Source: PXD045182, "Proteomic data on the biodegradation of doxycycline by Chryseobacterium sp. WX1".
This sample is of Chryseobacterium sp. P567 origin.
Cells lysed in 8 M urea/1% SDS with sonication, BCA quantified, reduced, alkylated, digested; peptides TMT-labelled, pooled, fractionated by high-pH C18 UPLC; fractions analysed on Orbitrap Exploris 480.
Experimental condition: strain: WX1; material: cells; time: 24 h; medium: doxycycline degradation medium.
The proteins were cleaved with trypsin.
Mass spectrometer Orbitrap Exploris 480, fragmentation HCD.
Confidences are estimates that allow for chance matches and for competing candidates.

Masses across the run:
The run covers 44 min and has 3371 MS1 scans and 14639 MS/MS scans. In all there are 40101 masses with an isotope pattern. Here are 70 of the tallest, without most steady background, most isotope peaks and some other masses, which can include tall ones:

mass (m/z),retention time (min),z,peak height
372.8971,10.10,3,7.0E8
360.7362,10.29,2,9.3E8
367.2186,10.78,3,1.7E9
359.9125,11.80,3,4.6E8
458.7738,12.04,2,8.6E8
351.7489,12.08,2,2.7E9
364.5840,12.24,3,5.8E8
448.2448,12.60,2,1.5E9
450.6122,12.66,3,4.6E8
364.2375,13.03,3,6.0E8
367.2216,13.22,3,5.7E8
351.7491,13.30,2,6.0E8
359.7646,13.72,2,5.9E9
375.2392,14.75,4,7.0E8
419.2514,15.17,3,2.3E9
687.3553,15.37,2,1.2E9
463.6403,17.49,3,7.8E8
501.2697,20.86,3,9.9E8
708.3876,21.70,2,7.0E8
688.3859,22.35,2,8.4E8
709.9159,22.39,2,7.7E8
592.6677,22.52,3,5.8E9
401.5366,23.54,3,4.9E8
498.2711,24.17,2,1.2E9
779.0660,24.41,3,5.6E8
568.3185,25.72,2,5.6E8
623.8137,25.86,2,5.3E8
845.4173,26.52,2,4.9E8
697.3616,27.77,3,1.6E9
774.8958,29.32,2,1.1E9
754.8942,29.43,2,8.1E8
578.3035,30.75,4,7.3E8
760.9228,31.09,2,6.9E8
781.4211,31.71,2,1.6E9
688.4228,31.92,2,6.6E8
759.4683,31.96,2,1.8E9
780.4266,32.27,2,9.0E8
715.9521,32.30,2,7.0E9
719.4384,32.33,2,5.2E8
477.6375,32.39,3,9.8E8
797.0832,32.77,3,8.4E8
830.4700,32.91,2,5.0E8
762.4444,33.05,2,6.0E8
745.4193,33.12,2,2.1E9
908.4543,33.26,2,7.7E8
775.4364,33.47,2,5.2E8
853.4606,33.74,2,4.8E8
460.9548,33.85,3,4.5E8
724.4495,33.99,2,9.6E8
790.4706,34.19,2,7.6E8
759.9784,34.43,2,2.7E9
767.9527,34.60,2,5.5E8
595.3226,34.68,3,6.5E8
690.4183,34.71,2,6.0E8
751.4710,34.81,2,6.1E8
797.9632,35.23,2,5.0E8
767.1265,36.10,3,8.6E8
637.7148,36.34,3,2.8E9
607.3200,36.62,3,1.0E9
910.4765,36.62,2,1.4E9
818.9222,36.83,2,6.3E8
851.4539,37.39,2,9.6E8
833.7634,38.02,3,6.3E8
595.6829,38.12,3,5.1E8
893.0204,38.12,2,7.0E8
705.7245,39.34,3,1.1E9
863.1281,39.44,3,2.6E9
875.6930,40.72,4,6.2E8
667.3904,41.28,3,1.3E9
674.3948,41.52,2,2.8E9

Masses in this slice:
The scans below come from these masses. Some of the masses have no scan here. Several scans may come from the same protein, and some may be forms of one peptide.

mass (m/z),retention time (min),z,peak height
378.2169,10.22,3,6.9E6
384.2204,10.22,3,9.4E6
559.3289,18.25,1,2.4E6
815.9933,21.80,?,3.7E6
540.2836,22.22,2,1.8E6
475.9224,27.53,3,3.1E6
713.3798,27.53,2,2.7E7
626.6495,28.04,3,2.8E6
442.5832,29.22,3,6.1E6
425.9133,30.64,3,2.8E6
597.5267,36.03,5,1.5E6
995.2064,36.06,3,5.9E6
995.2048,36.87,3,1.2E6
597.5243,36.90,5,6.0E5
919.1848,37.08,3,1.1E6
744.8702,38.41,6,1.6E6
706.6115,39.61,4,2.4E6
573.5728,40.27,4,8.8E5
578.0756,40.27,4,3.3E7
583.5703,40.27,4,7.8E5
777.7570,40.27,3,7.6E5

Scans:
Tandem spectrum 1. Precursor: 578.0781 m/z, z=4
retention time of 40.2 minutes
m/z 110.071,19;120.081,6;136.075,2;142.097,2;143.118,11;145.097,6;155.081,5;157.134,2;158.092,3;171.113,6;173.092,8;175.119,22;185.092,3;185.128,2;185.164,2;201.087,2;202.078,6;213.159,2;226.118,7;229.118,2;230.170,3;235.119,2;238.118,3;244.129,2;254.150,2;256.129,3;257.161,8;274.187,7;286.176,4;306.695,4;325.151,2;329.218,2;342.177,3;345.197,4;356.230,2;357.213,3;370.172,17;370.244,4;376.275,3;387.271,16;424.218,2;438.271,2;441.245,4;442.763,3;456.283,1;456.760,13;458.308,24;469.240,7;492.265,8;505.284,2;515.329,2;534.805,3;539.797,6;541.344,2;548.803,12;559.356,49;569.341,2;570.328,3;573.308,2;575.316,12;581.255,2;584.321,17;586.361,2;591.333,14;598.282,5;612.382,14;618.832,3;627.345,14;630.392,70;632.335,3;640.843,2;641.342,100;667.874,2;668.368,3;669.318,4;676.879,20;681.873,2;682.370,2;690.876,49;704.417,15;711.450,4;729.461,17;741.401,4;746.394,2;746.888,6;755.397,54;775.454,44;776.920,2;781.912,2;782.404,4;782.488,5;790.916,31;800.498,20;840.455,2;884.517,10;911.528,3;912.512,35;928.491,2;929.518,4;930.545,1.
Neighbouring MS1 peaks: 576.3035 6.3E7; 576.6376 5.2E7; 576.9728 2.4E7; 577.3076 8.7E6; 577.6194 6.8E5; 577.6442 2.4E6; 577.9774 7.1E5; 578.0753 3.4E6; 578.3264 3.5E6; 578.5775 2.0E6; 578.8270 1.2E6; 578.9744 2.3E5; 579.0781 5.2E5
Annotation:
641.342,b10^2+
630.392,y6
755.397,b12^2+
559.356,y5
690.876,b11^2+
775.454,b5
912.512,b6
790.916,b13^2+
458.308,y4
175.119,y1
800.498,y8
110.071,Imm-H
729.461,y7
370.172,internal PSAN
584.321,b9^2+
387.271,y3
704.417,b4
591.333,b3
612.382,y6-H2O
456.760,b6^2+
575.316,b9-H2O^2+
548.803,b8^2+
143.118,internal AV-CO
884.517,a6
492.265,b2
173.092,internal AT
257.161,y2-NH3
226.118,internal ATA-H2O
469.240,internal PSANV
274.187,y2
171.113,internal AV
120.081,Imm-F
145.097,internal AT-CO
539.797,b8-H2O^2+
746.888,b12-NH3^2+
598.282,internal PSANVE
782.488,y8-H2O
155.081,internal AT-H2O
711.450,y7-H2O
345.197,b1
370.244,y3-NH3
306.695,y6-H2O^2+
782.404,b13-NH3^2+
286.176,internal TAL
158.092,y1-NH3
230.170,intact tag
632.335,b10-H2O^2+
357.213,internal ATAL
238.118,internal PSA-H2O
256.129,internal PSA
185.092,internal PS
911.528,y9-H2O
746.394,b12-H2O^2+
541.344,y5-H2O
229.118,internal VE
201.087,internal EA
185.128,internal IA
185.164,internal VI-CO
356.230,y7-H2O^2+
505.284,b7^2+
213.159,internal VI
244.129,internal ATA
235.119,internal HP
682.370,b11-NH3^2+
840.455,b14^2+
681.873,b11-H2O^2+
781.912,b13-H2O^2+
157.134,internal IA-CO
Peptide call: [+229.1629]-DFVIAHPSANVEAVATALVR [near certain, 99%]
Protein: L-glutamate gamma-semialdehyde dehydrogenase (pruA, A0A1Z3W2Z1, Chryseobacterium indologenes)

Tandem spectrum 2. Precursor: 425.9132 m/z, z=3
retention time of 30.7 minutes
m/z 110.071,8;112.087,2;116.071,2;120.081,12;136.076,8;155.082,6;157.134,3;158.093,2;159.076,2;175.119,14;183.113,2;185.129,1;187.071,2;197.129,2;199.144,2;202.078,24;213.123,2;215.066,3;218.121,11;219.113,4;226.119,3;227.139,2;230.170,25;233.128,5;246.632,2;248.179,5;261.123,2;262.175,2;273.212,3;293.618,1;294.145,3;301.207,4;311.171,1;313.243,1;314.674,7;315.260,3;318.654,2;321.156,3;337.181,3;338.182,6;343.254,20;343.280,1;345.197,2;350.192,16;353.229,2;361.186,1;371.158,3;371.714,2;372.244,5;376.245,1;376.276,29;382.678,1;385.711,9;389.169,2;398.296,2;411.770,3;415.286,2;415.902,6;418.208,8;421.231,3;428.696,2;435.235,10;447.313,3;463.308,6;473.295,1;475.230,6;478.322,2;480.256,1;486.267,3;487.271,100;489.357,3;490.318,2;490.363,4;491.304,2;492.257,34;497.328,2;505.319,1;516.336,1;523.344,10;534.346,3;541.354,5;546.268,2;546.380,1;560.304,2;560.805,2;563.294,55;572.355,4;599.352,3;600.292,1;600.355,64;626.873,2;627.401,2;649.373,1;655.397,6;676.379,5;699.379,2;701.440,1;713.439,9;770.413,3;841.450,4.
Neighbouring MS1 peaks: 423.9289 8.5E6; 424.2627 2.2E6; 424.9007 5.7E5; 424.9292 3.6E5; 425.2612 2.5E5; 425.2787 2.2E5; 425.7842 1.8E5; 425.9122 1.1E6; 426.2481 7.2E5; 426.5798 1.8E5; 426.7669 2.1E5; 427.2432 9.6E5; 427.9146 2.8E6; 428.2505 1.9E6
Annotation:
487.271,b3
600.355,b4
563.294,y5
492.257,y4
230.170,intact tag
175.119,y1
218.121,y3^2+
435.235,y3
713.439,b5
418.208,y3-NH3
136.076,Imm-Y
475.230,y4-NH3
155.082,internal GP
338.182,y2
233.128,internal PY-CO
372.244,b2
676.379,y6
301.207,b1
321.156,y2-NH3
273.212,a1
157.134,internal LA-CO
226.119,internal AGP
546.268,y5-NH3
158.093,y1-NH3
159.076,internal AD-CO
187.071,internal AD
112.087,Imm-R-NH3
261.123,internal PY
246.632,y4^2+
185.129,internal LA
Peptide call: [+229.1629]-AADLLAGPYR [near certain, 99%]
Protein: L-glutamate gamma-semialdehyde dehydrogenase (pruA, A0A1Z3W2Z1, Chryseobacterium indologenes)

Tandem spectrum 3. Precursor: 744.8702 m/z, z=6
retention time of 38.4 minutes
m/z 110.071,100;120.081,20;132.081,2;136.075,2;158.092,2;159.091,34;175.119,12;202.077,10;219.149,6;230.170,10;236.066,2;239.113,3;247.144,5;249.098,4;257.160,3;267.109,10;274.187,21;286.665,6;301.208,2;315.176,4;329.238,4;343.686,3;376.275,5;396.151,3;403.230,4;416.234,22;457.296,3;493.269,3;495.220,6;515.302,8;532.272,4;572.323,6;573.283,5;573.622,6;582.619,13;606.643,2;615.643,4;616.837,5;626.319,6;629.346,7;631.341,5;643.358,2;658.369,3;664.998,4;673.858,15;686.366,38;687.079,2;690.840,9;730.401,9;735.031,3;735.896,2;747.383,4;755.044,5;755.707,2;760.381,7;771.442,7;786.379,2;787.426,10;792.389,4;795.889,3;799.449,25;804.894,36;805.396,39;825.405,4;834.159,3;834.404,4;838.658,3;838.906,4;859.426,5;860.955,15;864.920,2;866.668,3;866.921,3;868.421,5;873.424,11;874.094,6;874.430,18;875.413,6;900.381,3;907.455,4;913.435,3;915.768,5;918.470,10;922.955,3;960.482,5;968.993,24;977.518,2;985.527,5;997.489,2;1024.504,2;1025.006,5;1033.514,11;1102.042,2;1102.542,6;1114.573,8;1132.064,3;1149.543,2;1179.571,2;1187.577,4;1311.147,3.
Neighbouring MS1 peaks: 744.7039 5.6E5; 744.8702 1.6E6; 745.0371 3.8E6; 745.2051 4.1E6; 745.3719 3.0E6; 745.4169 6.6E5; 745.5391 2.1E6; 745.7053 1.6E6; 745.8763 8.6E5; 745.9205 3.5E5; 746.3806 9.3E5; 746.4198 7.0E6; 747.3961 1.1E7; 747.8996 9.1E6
Annotation:
110.071,Imm-H
805.396,b13^2+ 13C
686.366,b6
804.894,b13^2+
159.091,Imm-W
799.449,b7
968.993,y14^2+
416.234,b2
274.187,y2
120.081,Imm-F
874.430,y20^3+ 13C
582.619,b14^3+
175.119,y1
1033.514,y15^2+
873.424,b14^2+
230.170,intact tag
267.109,internal EH
690.840,b11^2+
515.302,b3
1114.573,b9
760.381,y6
629.346,b5
495.220,internal HELD
572.323,b4
874.094,y20^3+
626.319,b10^2+
219.149,internal VF-CO
1102.542,y16^2+ 13C
631.341,y5
960.482,y14-NH3^2+
985.527,b8
1025.006,y15-NH3^2+
247.144,internal VF
615.643,b15^3+
1187.577,y18^2+
249.098,internal EH-H2O
403.230,y3
747.383,b12^2+
532.272,y4
735.031,y16^3+
658.369,a6
795.889,b13-H2O^2+
396.151,internal EHE
239.113,internal EH-CO
257.160,y2-NH3
922.955,b15^2+
1024.504,y15-H2O^2+
301.208,b1
1102.042,y16^2+
158.092,y1-NH3
Peptide call: [+229.1629]-ADVGGGLWEHELDHVFVGNHESDFNLNK[+229.1629]EEVEEVR [near certain, 99%]
Protein: Isopentenyl-diphosphate delta-isomerase (EG352_22685, A0AAD0YZT2, Chryseobacterium indologenes)

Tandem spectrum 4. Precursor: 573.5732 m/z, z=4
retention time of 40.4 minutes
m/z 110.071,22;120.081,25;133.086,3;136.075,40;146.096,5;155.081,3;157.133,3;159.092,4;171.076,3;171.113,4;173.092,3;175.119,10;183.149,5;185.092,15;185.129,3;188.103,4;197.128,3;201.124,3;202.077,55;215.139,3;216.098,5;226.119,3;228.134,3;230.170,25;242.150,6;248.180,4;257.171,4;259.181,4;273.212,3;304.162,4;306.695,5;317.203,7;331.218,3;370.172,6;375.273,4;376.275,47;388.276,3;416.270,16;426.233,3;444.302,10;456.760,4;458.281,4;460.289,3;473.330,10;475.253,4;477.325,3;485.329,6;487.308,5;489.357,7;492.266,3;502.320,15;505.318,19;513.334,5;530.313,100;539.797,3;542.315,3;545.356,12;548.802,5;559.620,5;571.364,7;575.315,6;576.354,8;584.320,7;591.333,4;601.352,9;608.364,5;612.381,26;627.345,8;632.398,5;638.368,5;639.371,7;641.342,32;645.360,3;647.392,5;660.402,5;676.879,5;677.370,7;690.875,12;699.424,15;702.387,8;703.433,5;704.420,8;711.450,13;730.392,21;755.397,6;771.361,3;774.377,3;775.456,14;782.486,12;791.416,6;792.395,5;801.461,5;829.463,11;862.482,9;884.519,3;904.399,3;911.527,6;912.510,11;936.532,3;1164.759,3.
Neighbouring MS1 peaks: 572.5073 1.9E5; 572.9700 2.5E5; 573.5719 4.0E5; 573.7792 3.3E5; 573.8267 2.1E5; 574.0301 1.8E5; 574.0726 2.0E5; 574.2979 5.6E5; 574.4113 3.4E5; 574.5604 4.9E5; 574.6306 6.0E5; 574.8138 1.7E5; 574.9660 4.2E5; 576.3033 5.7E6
Against scan 1, this peptide measures about 18.02 Da lighter. Shared peaks include that scan's b6, b6^2+, b8^2+, b9^2+, b10^2+, b11^2+, b12^2+ and y1. Moved by the same mass: scan 1's y6 to 612.381, y7 to 711.450, y8 to 782.486.
Annotation:
641.342,b10^2+
612.381,y6
120.081,Imm-F
230.170,intact tag
110.071,Imm-H
775.456,b5
711.450,y7
782.486,y8
690.875,b11^2+
912.510,b6
175.119,y1
704.420,b4
584.320,b9^2+
317.203,a1
370.172,internal PSAN
242.150,internal AVA
755.397,b12^2+
575.315,b9-H2O^2+
911.527,y9
306.695,y6^2+
548.802,b8^2+
456.760,b6^2+
591.333,b3
492.266,b2
884.519,a6
226.119,internal AT[-18.0106]A
539.797,b8-H2O^2+
Peptide call: [+229.1629]-DFVIAHPSANVEAVAT[-18.0106]ALVR [very likely, 85%]
Protein: L-glutamate gamma-semialdehyde dehydrogenase (pruA, A0A1Z3W2Z1, Chryseobacterium indologenes)

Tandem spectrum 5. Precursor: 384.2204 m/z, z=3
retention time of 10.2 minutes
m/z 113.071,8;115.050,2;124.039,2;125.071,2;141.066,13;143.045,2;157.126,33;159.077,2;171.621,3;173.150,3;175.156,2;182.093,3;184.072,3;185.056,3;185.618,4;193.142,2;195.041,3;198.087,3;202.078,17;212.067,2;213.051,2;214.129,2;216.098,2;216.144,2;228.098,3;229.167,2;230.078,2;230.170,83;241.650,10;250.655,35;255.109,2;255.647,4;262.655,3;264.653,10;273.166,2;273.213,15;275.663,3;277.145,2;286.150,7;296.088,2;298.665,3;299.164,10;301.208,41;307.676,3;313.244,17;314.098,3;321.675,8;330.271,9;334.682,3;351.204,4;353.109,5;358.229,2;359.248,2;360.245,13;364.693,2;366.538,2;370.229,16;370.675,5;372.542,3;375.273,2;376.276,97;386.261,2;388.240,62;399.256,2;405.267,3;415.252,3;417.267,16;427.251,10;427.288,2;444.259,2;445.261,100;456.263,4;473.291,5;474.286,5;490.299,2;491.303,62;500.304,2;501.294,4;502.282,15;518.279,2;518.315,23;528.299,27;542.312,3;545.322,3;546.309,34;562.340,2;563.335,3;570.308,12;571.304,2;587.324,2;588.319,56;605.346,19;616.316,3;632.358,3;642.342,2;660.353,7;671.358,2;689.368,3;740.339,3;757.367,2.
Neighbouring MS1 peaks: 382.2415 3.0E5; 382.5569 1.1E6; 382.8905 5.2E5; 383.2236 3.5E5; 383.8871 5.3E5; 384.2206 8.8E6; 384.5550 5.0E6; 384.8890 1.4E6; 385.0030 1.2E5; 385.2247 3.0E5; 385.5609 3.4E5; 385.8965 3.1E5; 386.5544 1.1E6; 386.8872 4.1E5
Annotation:
445.261,b3
376.276,y1
230.170,intact tag
388.240,b2
491.303,y2
588.319,y3-NH3
301.208,b1
546.309,b4
528.299,b4-H2O
518.315,a4
605.346,y3
417.267,a3
370.229,b2-H2O
273.213,a1
360.245,a2
141.066,internal GT-H2O
427.251,b3-H2O
660.353,b5
473.291,y2-H2O
198.087,internal TN-H2O
632.358,a5
689.368,y4-NH3
159.077,internal GT
230.078,internal ND
359.248,y1-NH3
216.098,internal TN
642.342,b5-H2O
757.367,b6-H2O
Peptide call: [+229.1629]-ASGTNDK[+229.1629] [near certain, 98%]
Protein: L-glutamate gamma-semialdehyde dehydrogenase (pruA, A0A1Z3W2Z1, Chryseobacterium indologenes)

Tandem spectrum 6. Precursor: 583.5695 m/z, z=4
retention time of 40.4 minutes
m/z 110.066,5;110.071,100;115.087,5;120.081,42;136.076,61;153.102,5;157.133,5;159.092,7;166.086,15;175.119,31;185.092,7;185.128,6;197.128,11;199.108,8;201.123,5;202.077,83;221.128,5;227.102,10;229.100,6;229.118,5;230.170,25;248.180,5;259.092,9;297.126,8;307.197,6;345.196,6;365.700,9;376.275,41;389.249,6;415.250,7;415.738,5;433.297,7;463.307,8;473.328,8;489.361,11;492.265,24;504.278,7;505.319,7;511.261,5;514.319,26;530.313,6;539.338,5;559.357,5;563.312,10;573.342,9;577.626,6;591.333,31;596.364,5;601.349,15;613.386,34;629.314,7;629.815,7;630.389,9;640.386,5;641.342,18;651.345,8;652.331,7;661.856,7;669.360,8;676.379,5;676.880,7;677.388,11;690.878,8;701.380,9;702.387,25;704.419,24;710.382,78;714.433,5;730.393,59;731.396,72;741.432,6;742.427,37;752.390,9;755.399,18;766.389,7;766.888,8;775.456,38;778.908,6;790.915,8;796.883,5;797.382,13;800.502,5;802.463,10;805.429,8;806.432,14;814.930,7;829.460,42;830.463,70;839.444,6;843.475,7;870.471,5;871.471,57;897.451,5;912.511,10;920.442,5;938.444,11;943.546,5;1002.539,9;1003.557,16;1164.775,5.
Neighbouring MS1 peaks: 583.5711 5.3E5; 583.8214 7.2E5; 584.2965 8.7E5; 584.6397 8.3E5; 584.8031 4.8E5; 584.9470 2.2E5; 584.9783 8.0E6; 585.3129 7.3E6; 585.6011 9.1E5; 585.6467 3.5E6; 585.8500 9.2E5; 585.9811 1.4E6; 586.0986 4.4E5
Compared with scan 1, the neutral mass is about 21.97 Da heavier. Recurring here: scan 1's b5, b6, b10^2+, b11^2+, y1, y5, y6 and y8. Shifted by that mass, divided by the ion's charge: scan 1's b12^2+ to 766.389.
Annotation:
110.071,Imm-H
710.382,y14^2+
120.081,Imm-F
775.456,b5
591.333,b3
175.119,y1
230.170,intact tag
704.419,b4
492.265,b2
641.342,b10^2+
912.511,b6
630.389,y6
701.380,y14-H2O^2+
766.888,b12^2+ 13C
805.429,y16-H2O^2+
690.878,b11^2+
766.389,b12^2+
661.856,y13^2+
345.196,b1
778.908,y15^2+
559.357,y5
800.502,y8
Peptide call: [+229.1629]-DFVIAHPSANVEAVATALVR + a sodium ion in place of a proton (+21.982 Da) (site open) [very likely, 90%]
Protein: L-glutamate gamma-semialdehyde dehydrogenase (pruA, A0A1Z3W2Z1, Chryseobacterium indologenes)

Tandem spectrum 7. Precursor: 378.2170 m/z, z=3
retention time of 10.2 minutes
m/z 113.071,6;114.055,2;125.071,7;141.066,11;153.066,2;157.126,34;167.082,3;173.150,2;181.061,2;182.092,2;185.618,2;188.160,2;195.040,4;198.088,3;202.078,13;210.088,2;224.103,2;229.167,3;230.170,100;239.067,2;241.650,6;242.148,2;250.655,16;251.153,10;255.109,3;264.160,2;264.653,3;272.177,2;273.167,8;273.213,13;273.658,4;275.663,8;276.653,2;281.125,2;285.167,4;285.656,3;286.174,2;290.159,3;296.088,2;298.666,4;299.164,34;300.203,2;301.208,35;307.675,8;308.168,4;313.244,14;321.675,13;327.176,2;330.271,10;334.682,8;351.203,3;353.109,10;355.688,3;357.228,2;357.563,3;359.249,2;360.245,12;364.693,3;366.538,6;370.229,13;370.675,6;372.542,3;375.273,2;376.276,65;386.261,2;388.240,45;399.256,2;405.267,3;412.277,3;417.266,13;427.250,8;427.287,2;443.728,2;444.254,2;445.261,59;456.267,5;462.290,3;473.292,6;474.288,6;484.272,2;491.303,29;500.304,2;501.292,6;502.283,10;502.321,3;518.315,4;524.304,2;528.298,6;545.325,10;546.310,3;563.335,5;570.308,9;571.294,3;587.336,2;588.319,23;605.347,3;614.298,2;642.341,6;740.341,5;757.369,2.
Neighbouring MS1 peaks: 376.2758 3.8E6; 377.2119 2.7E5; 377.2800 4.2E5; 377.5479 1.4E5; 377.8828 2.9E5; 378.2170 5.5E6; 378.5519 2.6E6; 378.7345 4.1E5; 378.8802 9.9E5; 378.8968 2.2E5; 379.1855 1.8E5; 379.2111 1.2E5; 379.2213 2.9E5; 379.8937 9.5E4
Annotation: -
Peptide call: unassigned

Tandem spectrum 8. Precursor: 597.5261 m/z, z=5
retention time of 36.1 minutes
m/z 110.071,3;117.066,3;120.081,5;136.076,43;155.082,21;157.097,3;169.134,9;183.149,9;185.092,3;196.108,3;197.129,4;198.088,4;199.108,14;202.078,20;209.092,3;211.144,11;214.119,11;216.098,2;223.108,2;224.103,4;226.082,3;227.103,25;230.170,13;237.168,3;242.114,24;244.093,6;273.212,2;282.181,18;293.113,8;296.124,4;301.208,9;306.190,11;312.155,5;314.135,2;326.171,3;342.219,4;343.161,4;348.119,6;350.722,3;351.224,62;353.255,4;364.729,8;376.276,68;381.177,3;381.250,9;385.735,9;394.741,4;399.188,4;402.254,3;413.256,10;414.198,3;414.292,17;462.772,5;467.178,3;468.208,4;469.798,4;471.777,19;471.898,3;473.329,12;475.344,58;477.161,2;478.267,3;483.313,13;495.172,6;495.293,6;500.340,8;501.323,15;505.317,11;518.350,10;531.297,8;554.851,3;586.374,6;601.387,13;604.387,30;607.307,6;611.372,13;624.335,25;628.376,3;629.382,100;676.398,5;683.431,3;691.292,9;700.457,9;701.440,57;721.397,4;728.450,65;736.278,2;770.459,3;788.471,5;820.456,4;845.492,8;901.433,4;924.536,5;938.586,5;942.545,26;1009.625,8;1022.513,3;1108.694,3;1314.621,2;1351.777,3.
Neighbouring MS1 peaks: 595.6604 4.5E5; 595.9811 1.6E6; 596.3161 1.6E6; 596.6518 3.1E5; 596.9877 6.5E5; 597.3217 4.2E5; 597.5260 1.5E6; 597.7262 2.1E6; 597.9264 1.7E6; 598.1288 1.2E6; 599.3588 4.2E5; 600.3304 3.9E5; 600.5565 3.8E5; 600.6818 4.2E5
Annotation:
629.382,b4
376.276,y1
728.450,b5
351.224,y4^2+
475.344,y2
701.440,y4
136.076,Imm-Y
604.387,y3
942.545,y7
624.335,internal PLAVNE
227.103,internal EP
242.114,internal PGS
155.082,internal PG
471.777,y7^2+
282.181,internal PLA
414.292,b2
501.323,b3
199.108,internal EP-CO
230.170,intact tag
483.313,b3-H2O
611.372,b4-H2O
601.387,a4
473.329,a3
214.119,internal VN
211.144,internal PL
183.149,internal PL-CO
691.292,internal PVN[+0.9840]SYE
301.208,b1
700.457,a5
381.250,internal VPLA
385.735,y5-H2O^2+
169.134,internal VP-CO
845.492,y6
1009.625,b8
293.113,internal YE
244.093,internal NE
495.293,internal PLAVN
586.374,y3-H2O
495.172,internal N[+0.9840]SYE
924.536,y7-H2O
938.586,b7
312.155,internal PVN[+0.9840]
462.772,y7-H2O^2+
788.471,y5
224.103,internal PGS-H2O
198.088,internal SQ-H2O
399.188,internal PVN[+0.9840]S
342.219,y4-H2O^2+
468.208,internal PGSPE
197.129,internal VP
394.741,y5^2+
296.124,internal SPE-H2O
343.161,internal VNE
1108.694,b9
209.092,internal EP-H2O
414.198,internal AVNE
185.092,internal SP
326.171,internal EPV
1351.777,b11
226.082,internal NE-H2O
683.431,y4-H2O
157.097,internal SP-CO
770.459,y5-H2O
314.135,internal SPE
273.212,a1
216.098,internal SQ
Peptide call: [+229.1629]-AISQVPLAVNEPVN[+0.9840]SYEPGSPEVK[+229.1629] [very likely, 85%]
Protein: L-glutamate gamma-semialdehyde dehydrogenase (pruA, A0A1Z3W2Z1, Chryseobacterium indologenes)

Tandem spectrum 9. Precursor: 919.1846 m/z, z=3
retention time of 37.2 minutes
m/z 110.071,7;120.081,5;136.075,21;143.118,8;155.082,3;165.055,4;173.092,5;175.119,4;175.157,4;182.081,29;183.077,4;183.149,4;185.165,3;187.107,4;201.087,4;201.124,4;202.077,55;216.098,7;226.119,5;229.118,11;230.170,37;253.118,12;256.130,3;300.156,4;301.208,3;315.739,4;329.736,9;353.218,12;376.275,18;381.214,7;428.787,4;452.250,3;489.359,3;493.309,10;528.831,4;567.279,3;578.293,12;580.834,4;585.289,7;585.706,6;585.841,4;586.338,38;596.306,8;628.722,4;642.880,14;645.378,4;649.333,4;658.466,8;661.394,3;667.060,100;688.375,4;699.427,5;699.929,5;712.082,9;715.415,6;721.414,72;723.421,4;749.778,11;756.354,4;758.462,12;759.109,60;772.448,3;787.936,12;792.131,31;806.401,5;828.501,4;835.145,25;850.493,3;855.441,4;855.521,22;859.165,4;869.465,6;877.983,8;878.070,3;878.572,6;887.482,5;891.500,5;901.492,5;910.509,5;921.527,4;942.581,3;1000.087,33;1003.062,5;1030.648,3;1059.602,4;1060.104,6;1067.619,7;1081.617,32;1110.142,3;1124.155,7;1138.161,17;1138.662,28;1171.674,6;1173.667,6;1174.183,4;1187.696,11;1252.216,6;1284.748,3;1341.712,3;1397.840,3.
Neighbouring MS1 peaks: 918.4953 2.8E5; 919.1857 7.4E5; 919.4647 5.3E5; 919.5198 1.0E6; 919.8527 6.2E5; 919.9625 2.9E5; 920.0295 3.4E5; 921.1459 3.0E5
Annotation:
586.338,b7^2+
230.170,intact tag
1000.087,b12^2+
1081.617,b13^2+
182.081,y1
1138.662,b14^2+ 13C
136.075,Imm-Y
1138.161,b14^2+
642.880,b8^2+
253.118,y2
1187.696,b15^2+
493.309,b5^2+
329.736,b2^2+
658.466,b2
715.415,internal IK[+229.1629]ED
1252.216,b16^2+
1171.674,b7
699.929,b9^2+ 13C
699.427,b9^2+
528.831,b6^2+
300.156,internal ADI
428.787,b4^2+
301.208,b1
1284.748,b8
942.581,b11^2+
1397.840,b9
Peptide call: [+229.1629]-AK[+229.1629]PTEADIIK[+229.1629]EDYIVEAY [near certain, 99%]
Protein: DUF5689 domain-containing protein (EU348_17615, A0A411DR90, Chryseobacterium indologenes)

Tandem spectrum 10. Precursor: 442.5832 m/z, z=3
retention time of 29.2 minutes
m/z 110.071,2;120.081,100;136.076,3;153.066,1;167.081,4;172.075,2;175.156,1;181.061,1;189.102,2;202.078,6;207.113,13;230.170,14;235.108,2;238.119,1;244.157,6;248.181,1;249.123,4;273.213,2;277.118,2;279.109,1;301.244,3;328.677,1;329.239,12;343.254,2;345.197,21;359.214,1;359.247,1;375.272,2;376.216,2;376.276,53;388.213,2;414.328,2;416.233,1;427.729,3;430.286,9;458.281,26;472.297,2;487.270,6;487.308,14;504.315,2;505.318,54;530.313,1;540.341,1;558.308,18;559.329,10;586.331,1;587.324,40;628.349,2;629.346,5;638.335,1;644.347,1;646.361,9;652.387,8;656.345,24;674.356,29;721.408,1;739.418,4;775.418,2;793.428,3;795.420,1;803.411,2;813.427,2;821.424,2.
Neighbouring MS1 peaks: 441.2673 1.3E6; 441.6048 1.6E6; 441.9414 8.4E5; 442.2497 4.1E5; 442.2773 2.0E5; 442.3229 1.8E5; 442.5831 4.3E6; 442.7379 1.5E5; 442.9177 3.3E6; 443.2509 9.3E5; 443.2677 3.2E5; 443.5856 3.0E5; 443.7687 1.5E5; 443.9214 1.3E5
Annotation:
120.081,Imm-F
505.318,y2
376.276,y1
587.324,b3
674.356,b4
458.281,b2
656.345,b4-H2O
345.197,b1
487.308,y2-H2O
230.170,intact tag
207.113,internal SF-CO
559.329,a3
430.286,a2
646.361,a4
652.387,y3
244.157,y2-H2O^2+
739.418,y4
249.123,internal FE-CO
793.428,a5
821.424,b5
803.411,b5-H2O
235.108,internal SF
277.118,internal FE
721.408,y4-H2O
359.247,y1-NH3
Peptide call: [+229.1629]-DLESFEK[+229.1629] [near certain, 98%]
Protein: DUF1343 domain-containing protein (EU348_04140, A0A411DJ62, Chryseobacterium indologenes)

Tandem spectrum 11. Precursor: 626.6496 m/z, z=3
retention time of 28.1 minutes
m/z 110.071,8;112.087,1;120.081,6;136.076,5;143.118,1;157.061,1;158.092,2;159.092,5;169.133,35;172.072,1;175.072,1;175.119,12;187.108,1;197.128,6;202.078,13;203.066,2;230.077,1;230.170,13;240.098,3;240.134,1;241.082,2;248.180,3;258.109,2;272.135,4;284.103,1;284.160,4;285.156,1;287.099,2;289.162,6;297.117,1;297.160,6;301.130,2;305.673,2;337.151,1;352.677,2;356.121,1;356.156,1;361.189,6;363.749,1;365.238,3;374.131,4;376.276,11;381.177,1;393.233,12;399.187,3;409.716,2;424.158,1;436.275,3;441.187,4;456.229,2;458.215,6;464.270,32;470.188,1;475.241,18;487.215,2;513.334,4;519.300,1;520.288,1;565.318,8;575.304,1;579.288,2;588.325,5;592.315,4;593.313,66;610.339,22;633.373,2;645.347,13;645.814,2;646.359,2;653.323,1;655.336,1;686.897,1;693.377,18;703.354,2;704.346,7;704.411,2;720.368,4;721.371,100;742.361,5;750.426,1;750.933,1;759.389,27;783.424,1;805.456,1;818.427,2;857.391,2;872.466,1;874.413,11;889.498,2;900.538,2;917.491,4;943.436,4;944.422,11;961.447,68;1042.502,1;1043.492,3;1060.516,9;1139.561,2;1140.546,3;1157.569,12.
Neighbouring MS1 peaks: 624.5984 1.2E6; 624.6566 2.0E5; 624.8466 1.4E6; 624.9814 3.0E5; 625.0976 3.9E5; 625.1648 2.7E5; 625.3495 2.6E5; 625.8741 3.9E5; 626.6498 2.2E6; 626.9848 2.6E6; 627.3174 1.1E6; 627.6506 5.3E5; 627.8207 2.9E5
Annotation:
721.371,b4
961.447,y8
593.313,b3
169.133,internal PV-CO
464.270,b2
759.389,y6
693.377,a4
475.241,y3
230.170,intact tag
645.347,y5
1157.569,y10
175.119,y1
393.233,b1
874.413,y7
944.422,y8-NH3
1060.516,y9
565.318,a3
704.346,b4-NH3
458.215,y3-NH3
197.128,internal PV
289.162,y2
136.076,Imm-Y
159.092,Imm-W
588.325,y4
742.361,y6-NH3
272.135,y2-NH3
943.436,y8-H2O
284.160,internal PVS
374.131,internal SDNG
917.491,b6
436.275,a2
240.098,internal EQ-H2O
1043.492,y9-NH3
399.187,internal PVSD
1140.546,y10-NH3
365.238,a1
857.391,y7-NH3
158.092,y1-NH3
703.354,b4-H2O
203.066,internal SD
579.288,y10^2+
287.099,internal DNG
258.109,internal EQ
818.427,b5
301.130,internal WN
1139.561,y10-H2O
889.498,a6
175.072,internal SD-CO
575.304,b3-H2O
187.108,internal VS
112.087,Imm-R-NH3
285.156,internal NGI
172.072,internal NG
1042.502,y9-H2O
230.077,internal DN
Peptide call: [+229.1629]-YAEQPVSDNGIWNR [near certain, 99%]
Protein: L-glutamate gamma-semialdehyde dehydrogenase (pruA, A0A1Z3W2Z1, Chryseobacterium indologenes)

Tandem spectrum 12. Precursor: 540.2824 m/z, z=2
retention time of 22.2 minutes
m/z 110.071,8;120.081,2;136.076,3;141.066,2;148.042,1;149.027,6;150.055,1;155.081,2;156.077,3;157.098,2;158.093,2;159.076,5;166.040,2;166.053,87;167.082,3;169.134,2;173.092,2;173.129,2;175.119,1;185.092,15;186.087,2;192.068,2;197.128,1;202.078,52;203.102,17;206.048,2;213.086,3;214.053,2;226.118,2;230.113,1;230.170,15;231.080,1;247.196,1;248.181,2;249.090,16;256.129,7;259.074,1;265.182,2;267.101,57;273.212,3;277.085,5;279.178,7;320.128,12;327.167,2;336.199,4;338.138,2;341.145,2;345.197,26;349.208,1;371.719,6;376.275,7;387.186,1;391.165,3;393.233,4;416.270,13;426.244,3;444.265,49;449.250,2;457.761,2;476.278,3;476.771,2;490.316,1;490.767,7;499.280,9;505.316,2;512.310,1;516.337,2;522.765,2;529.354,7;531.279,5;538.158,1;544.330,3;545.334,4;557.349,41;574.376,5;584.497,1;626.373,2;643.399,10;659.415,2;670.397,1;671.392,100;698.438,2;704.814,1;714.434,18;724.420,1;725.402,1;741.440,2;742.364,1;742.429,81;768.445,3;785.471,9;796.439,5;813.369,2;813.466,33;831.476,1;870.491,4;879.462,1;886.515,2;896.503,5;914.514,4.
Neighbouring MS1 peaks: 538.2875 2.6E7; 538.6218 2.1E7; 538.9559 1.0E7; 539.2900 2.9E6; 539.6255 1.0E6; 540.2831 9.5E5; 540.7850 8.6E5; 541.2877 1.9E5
Annotation:
671.392,b4
166.053,y1
742.429,b5
267.101,y2
444.265,b2
557.349,b3
813.466,b6
345.197,b1
714.434,a5
203.102,y2-CH4SO
249.090,y2-H2O
230.170,intact tag
416.270,a2
320.128,y3-H2O
643.399,a4
785.471,a6
529.354,a3
796.439,b6-NH3
531.279,parent-H2O^2+
896.503,b7-H2O
914.514,b7
391.165,y4-H2O
338.138,y3
155.081,internal AT-H2O
173.092,internal AT
886.515,a7
186.087,internal NA
158.093,internal NA-CO
148.042,y1-H2O
725.402,b5-NH3
724.420,b5-H2O
Peptide call: [+229.1629]-DVINAATM[+15.9949] [near certain, 99%]
Protein: L-glutamate gamma-semialdehyde dehydrogenase (pruA, A0A1Z3W2Z1, Chryseobacterium indologenes)

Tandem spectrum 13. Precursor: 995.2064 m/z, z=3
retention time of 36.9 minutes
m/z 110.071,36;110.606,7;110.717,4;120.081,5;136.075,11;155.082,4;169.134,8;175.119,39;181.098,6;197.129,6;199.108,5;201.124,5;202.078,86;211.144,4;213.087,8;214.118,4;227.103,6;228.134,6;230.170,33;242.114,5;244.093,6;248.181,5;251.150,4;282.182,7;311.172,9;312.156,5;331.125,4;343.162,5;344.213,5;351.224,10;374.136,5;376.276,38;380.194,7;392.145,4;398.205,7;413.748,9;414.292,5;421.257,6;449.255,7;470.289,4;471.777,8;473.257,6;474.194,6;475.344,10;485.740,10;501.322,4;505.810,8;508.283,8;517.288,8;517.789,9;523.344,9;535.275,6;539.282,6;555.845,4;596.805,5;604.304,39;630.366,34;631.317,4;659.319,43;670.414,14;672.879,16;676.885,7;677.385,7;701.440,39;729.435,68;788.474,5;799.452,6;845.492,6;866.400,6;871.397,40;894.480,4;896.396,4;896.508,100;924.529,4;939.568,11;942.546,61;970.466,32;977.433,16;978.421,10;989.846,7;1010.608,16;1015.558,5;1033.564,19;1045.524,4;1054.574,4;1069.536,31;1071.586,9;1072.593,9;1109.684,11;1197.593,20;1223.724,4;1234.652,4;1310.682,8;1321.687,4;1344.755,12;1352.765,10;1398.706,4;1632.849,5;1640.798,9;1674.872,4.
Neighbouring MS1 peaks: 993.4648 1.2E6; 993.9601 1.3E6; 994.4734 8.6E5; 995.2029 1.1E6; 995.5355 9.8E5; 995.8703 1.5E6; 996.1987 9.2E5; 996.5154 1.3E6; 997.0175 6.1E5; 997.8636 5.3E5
Same neutral mass as scan 8, in a different charge state. A modification may sit on another residue here, which would move the fragments between the two sites. The peaks in common include scan 8's y1, y2, y4, y4^2+, y5, y6, y7 and y7^2+.
Annotation:
729.435,b5
942.546,y7
701.440,y4
376.276,y1
630.366,b4
230.170,intact tag
1010.608,b8
1109.684,b9
939.568,b7
136.075,Imm-Y
351.224,y4^2+
475.344,y2
1352.765,b11
311.172,internal PVN
1072.593,y8 13C
1071.586,y8
471.777,y7^2+
282.182,internal PLA
398.205,internal PVNS
845.492,y6
414.292,b2
788.474,y5
242.114,internal PGS
343.162,internal VNE
501.322,b3
1223.724,b10
924.529,y7-H2O
1321.687,y10
1234.652,y9
Peptide call: [+229.1629]-AISQ[+0.9840]VPLAVNEPVNSYEPGSPEVK[+229.1629] [near certain, 99%]
Protein: L-glutamate gamma-semialdehyde dehydrogenase (pruA, A0A1Z3W2Z1, Chryseobacterium indologenes)

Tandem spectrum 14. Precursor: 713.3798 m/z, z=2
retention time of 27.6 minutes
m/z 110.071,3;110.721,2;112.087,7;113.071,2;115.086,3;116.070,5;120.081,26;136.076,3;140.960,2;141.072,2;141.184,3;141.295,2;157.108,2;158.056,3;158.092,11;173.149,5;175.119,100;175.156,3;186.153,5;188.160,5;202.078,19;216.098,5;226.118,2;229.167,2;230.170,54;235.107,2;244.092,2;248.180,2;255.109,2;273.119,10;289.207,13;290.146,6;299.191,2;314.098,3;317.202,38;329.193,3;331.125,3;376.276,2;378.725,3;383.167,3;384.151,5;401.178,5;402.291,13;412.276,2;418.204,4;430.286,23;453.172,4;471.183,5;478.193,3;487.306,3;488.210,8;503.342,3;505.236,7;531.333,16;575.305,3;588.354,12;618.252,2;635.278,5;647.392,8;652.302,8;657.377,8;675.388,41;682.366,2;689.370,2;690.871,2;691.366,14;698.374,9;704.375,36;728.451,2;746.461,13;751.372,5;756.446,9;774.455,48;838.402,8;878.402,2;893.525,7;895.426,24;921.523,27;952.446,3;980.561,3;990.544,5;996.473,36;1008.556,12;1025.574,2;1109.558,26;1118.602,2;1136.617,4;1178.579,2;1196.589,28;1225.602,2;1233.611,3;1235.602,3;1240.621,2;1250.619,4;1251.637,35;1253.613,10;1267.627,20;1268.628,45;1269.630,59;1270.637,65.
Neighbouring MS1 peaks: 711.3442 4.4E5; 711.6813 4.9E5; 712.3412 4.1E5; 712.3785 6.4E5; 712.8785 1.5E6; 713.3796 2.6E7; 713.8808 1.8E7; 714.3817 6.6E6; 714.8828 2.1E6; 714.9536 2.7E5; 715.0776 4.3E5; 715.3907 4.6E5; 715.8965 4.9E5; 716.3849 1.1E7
Annotation:
175.119,y1
230.170,intact tag
774.455,b6
675.388,b5
317.202,b1
704.375,parent-H2O^2+
996.473,y9
1251.637,b10
921.523,b7
120.081,Imm-F
1109.558,y10
895.426,y8
430.286,b2
531.333,b3
746.461,a6
402.291,a2
289.207,a1
1008.556,b8
588.354,b4
158.092,y1-NH3
273.119,y2-NH3
756.446,b6-H2O
657.377,b5-H2O
488.210,y4-NH3
647.392,a5
838.402,y7
652.302,y5
505.236,y4
112.087,Imm-R-NH3
893.525,a7
290.146,y2
635.278,y5-NH3
751.372,y6
216.098,internal SQ
401.178,y3-NH3
990.544,b8-H2O
1136.617,b9
418.204,y3
331.125,internal SQD
503.342,a3
478.193,internal FSQD
980.561,a8
412.276,b2-H2O
235.107,internal FS
157.108,y1-H2O
878.402,y8-NH3
244.092,internal QD
1118.602,b9-H2O
Peptide call: [+229.1629]-SLTGSVFSQDR [near certain, 99%]
Protein: L-glutamate gamma-semialdehyde dehydrogenase (pruA, A0A1Z3W2Z1, Chryseobacterium indologenes)

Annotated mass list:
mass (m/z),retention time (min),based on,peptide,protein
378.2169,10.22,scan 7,not assigned,-
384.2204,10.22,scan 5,[+229.1629]-ASGTNDK[+229.1629],pruA
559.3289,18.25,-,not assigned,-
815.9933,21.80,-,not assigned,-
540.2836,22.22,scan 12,[+229.1629]-DVINAATM[+15.9949],pruA
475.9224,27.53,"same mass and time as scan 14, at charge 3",[+229.1629]-SLTGSVFSQDR,pruA
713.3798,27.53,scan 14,[+229.1629]-SLTGSVFSQDR,pruA
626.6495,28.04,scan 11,[+229.1629]-YAEQPVSDNGIWNR,pruA
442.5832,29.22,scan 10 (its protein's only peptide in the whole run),[+229.1629]-DLESFEK[+229.1629],DUF1343 domain-containing protein (A0A411DJ62) (rests on one peptide)
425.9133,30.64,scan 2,[+229.1629]-AADLLAGPYR,pruA
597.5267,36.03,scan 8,[+229.1629]-AISQVPLAVNEPVN[+0.9840]SYEPGSPEVK[+229.1629],pruA
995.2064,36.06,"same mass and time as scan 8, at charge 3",[+229.1629]-AISQVPLAVNEPVN[+0.9840]SYEPGSPEVK[+229.1629],pruA
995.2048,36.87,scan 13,[+229.1629]-AISQ[+0.9840]VPLAVNEPVNSYEPGSPEVK[+229.1629],pruA
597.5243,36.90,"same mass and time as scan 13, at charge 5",[+229.1629]-AISQ[+0.9840]VPLAVNEPVNSYEPGSPEVK[+229.1629],pruA
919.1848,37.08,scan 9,[+229.1629]-AK[+229.1629]PTEADIIK[+229.1629]EDYIVEAY,DUF5689 domain-containing protein (A0A411DR90)
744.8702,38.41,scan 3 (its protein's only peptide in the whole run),[+229.1629]-ADVGGGLWEHELDHVFVGNHESDFNLNK[+229.1629]EEVEEVR,Isopentenyl-diphosphate delta-isomerase (A0AAD0YZT2) (rests on one peptide)
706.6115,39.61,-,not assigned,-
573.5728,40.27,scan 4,[+229.1629]-DFVIAHPSANVEAVAT[-18.0106]ALVR,pruA
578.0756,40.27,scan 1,[+229.1629]-DFVIAHPSANVEAVATALVR,pruA
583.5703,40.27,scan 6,[+229.1629]-DFVIAHPSANVEAVATALVR + a sodium ion in place of a proton (+21.982 Da) (site open),pruA
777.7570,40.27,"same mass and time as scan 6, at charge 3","[+229.1629]-DFVIAHPSANVEAVATALVR and a sodium ion in place of a proton (+21.982 Da), position not fixed by the fragments",pruA

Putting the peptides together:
- Scans 1, 2, 4, 5, 6, 8, 11, 12, 13 and 14: 7 peptides of L-glutamate gamma-semialdehyde dehydrogenase (pruA, A0A1Z3W2Z1, Chryseobacterium indologenes). These scans cover residues 4-27, 110-127, 160-173, 298-317, 455-465 and 503-509 of its 541 residues.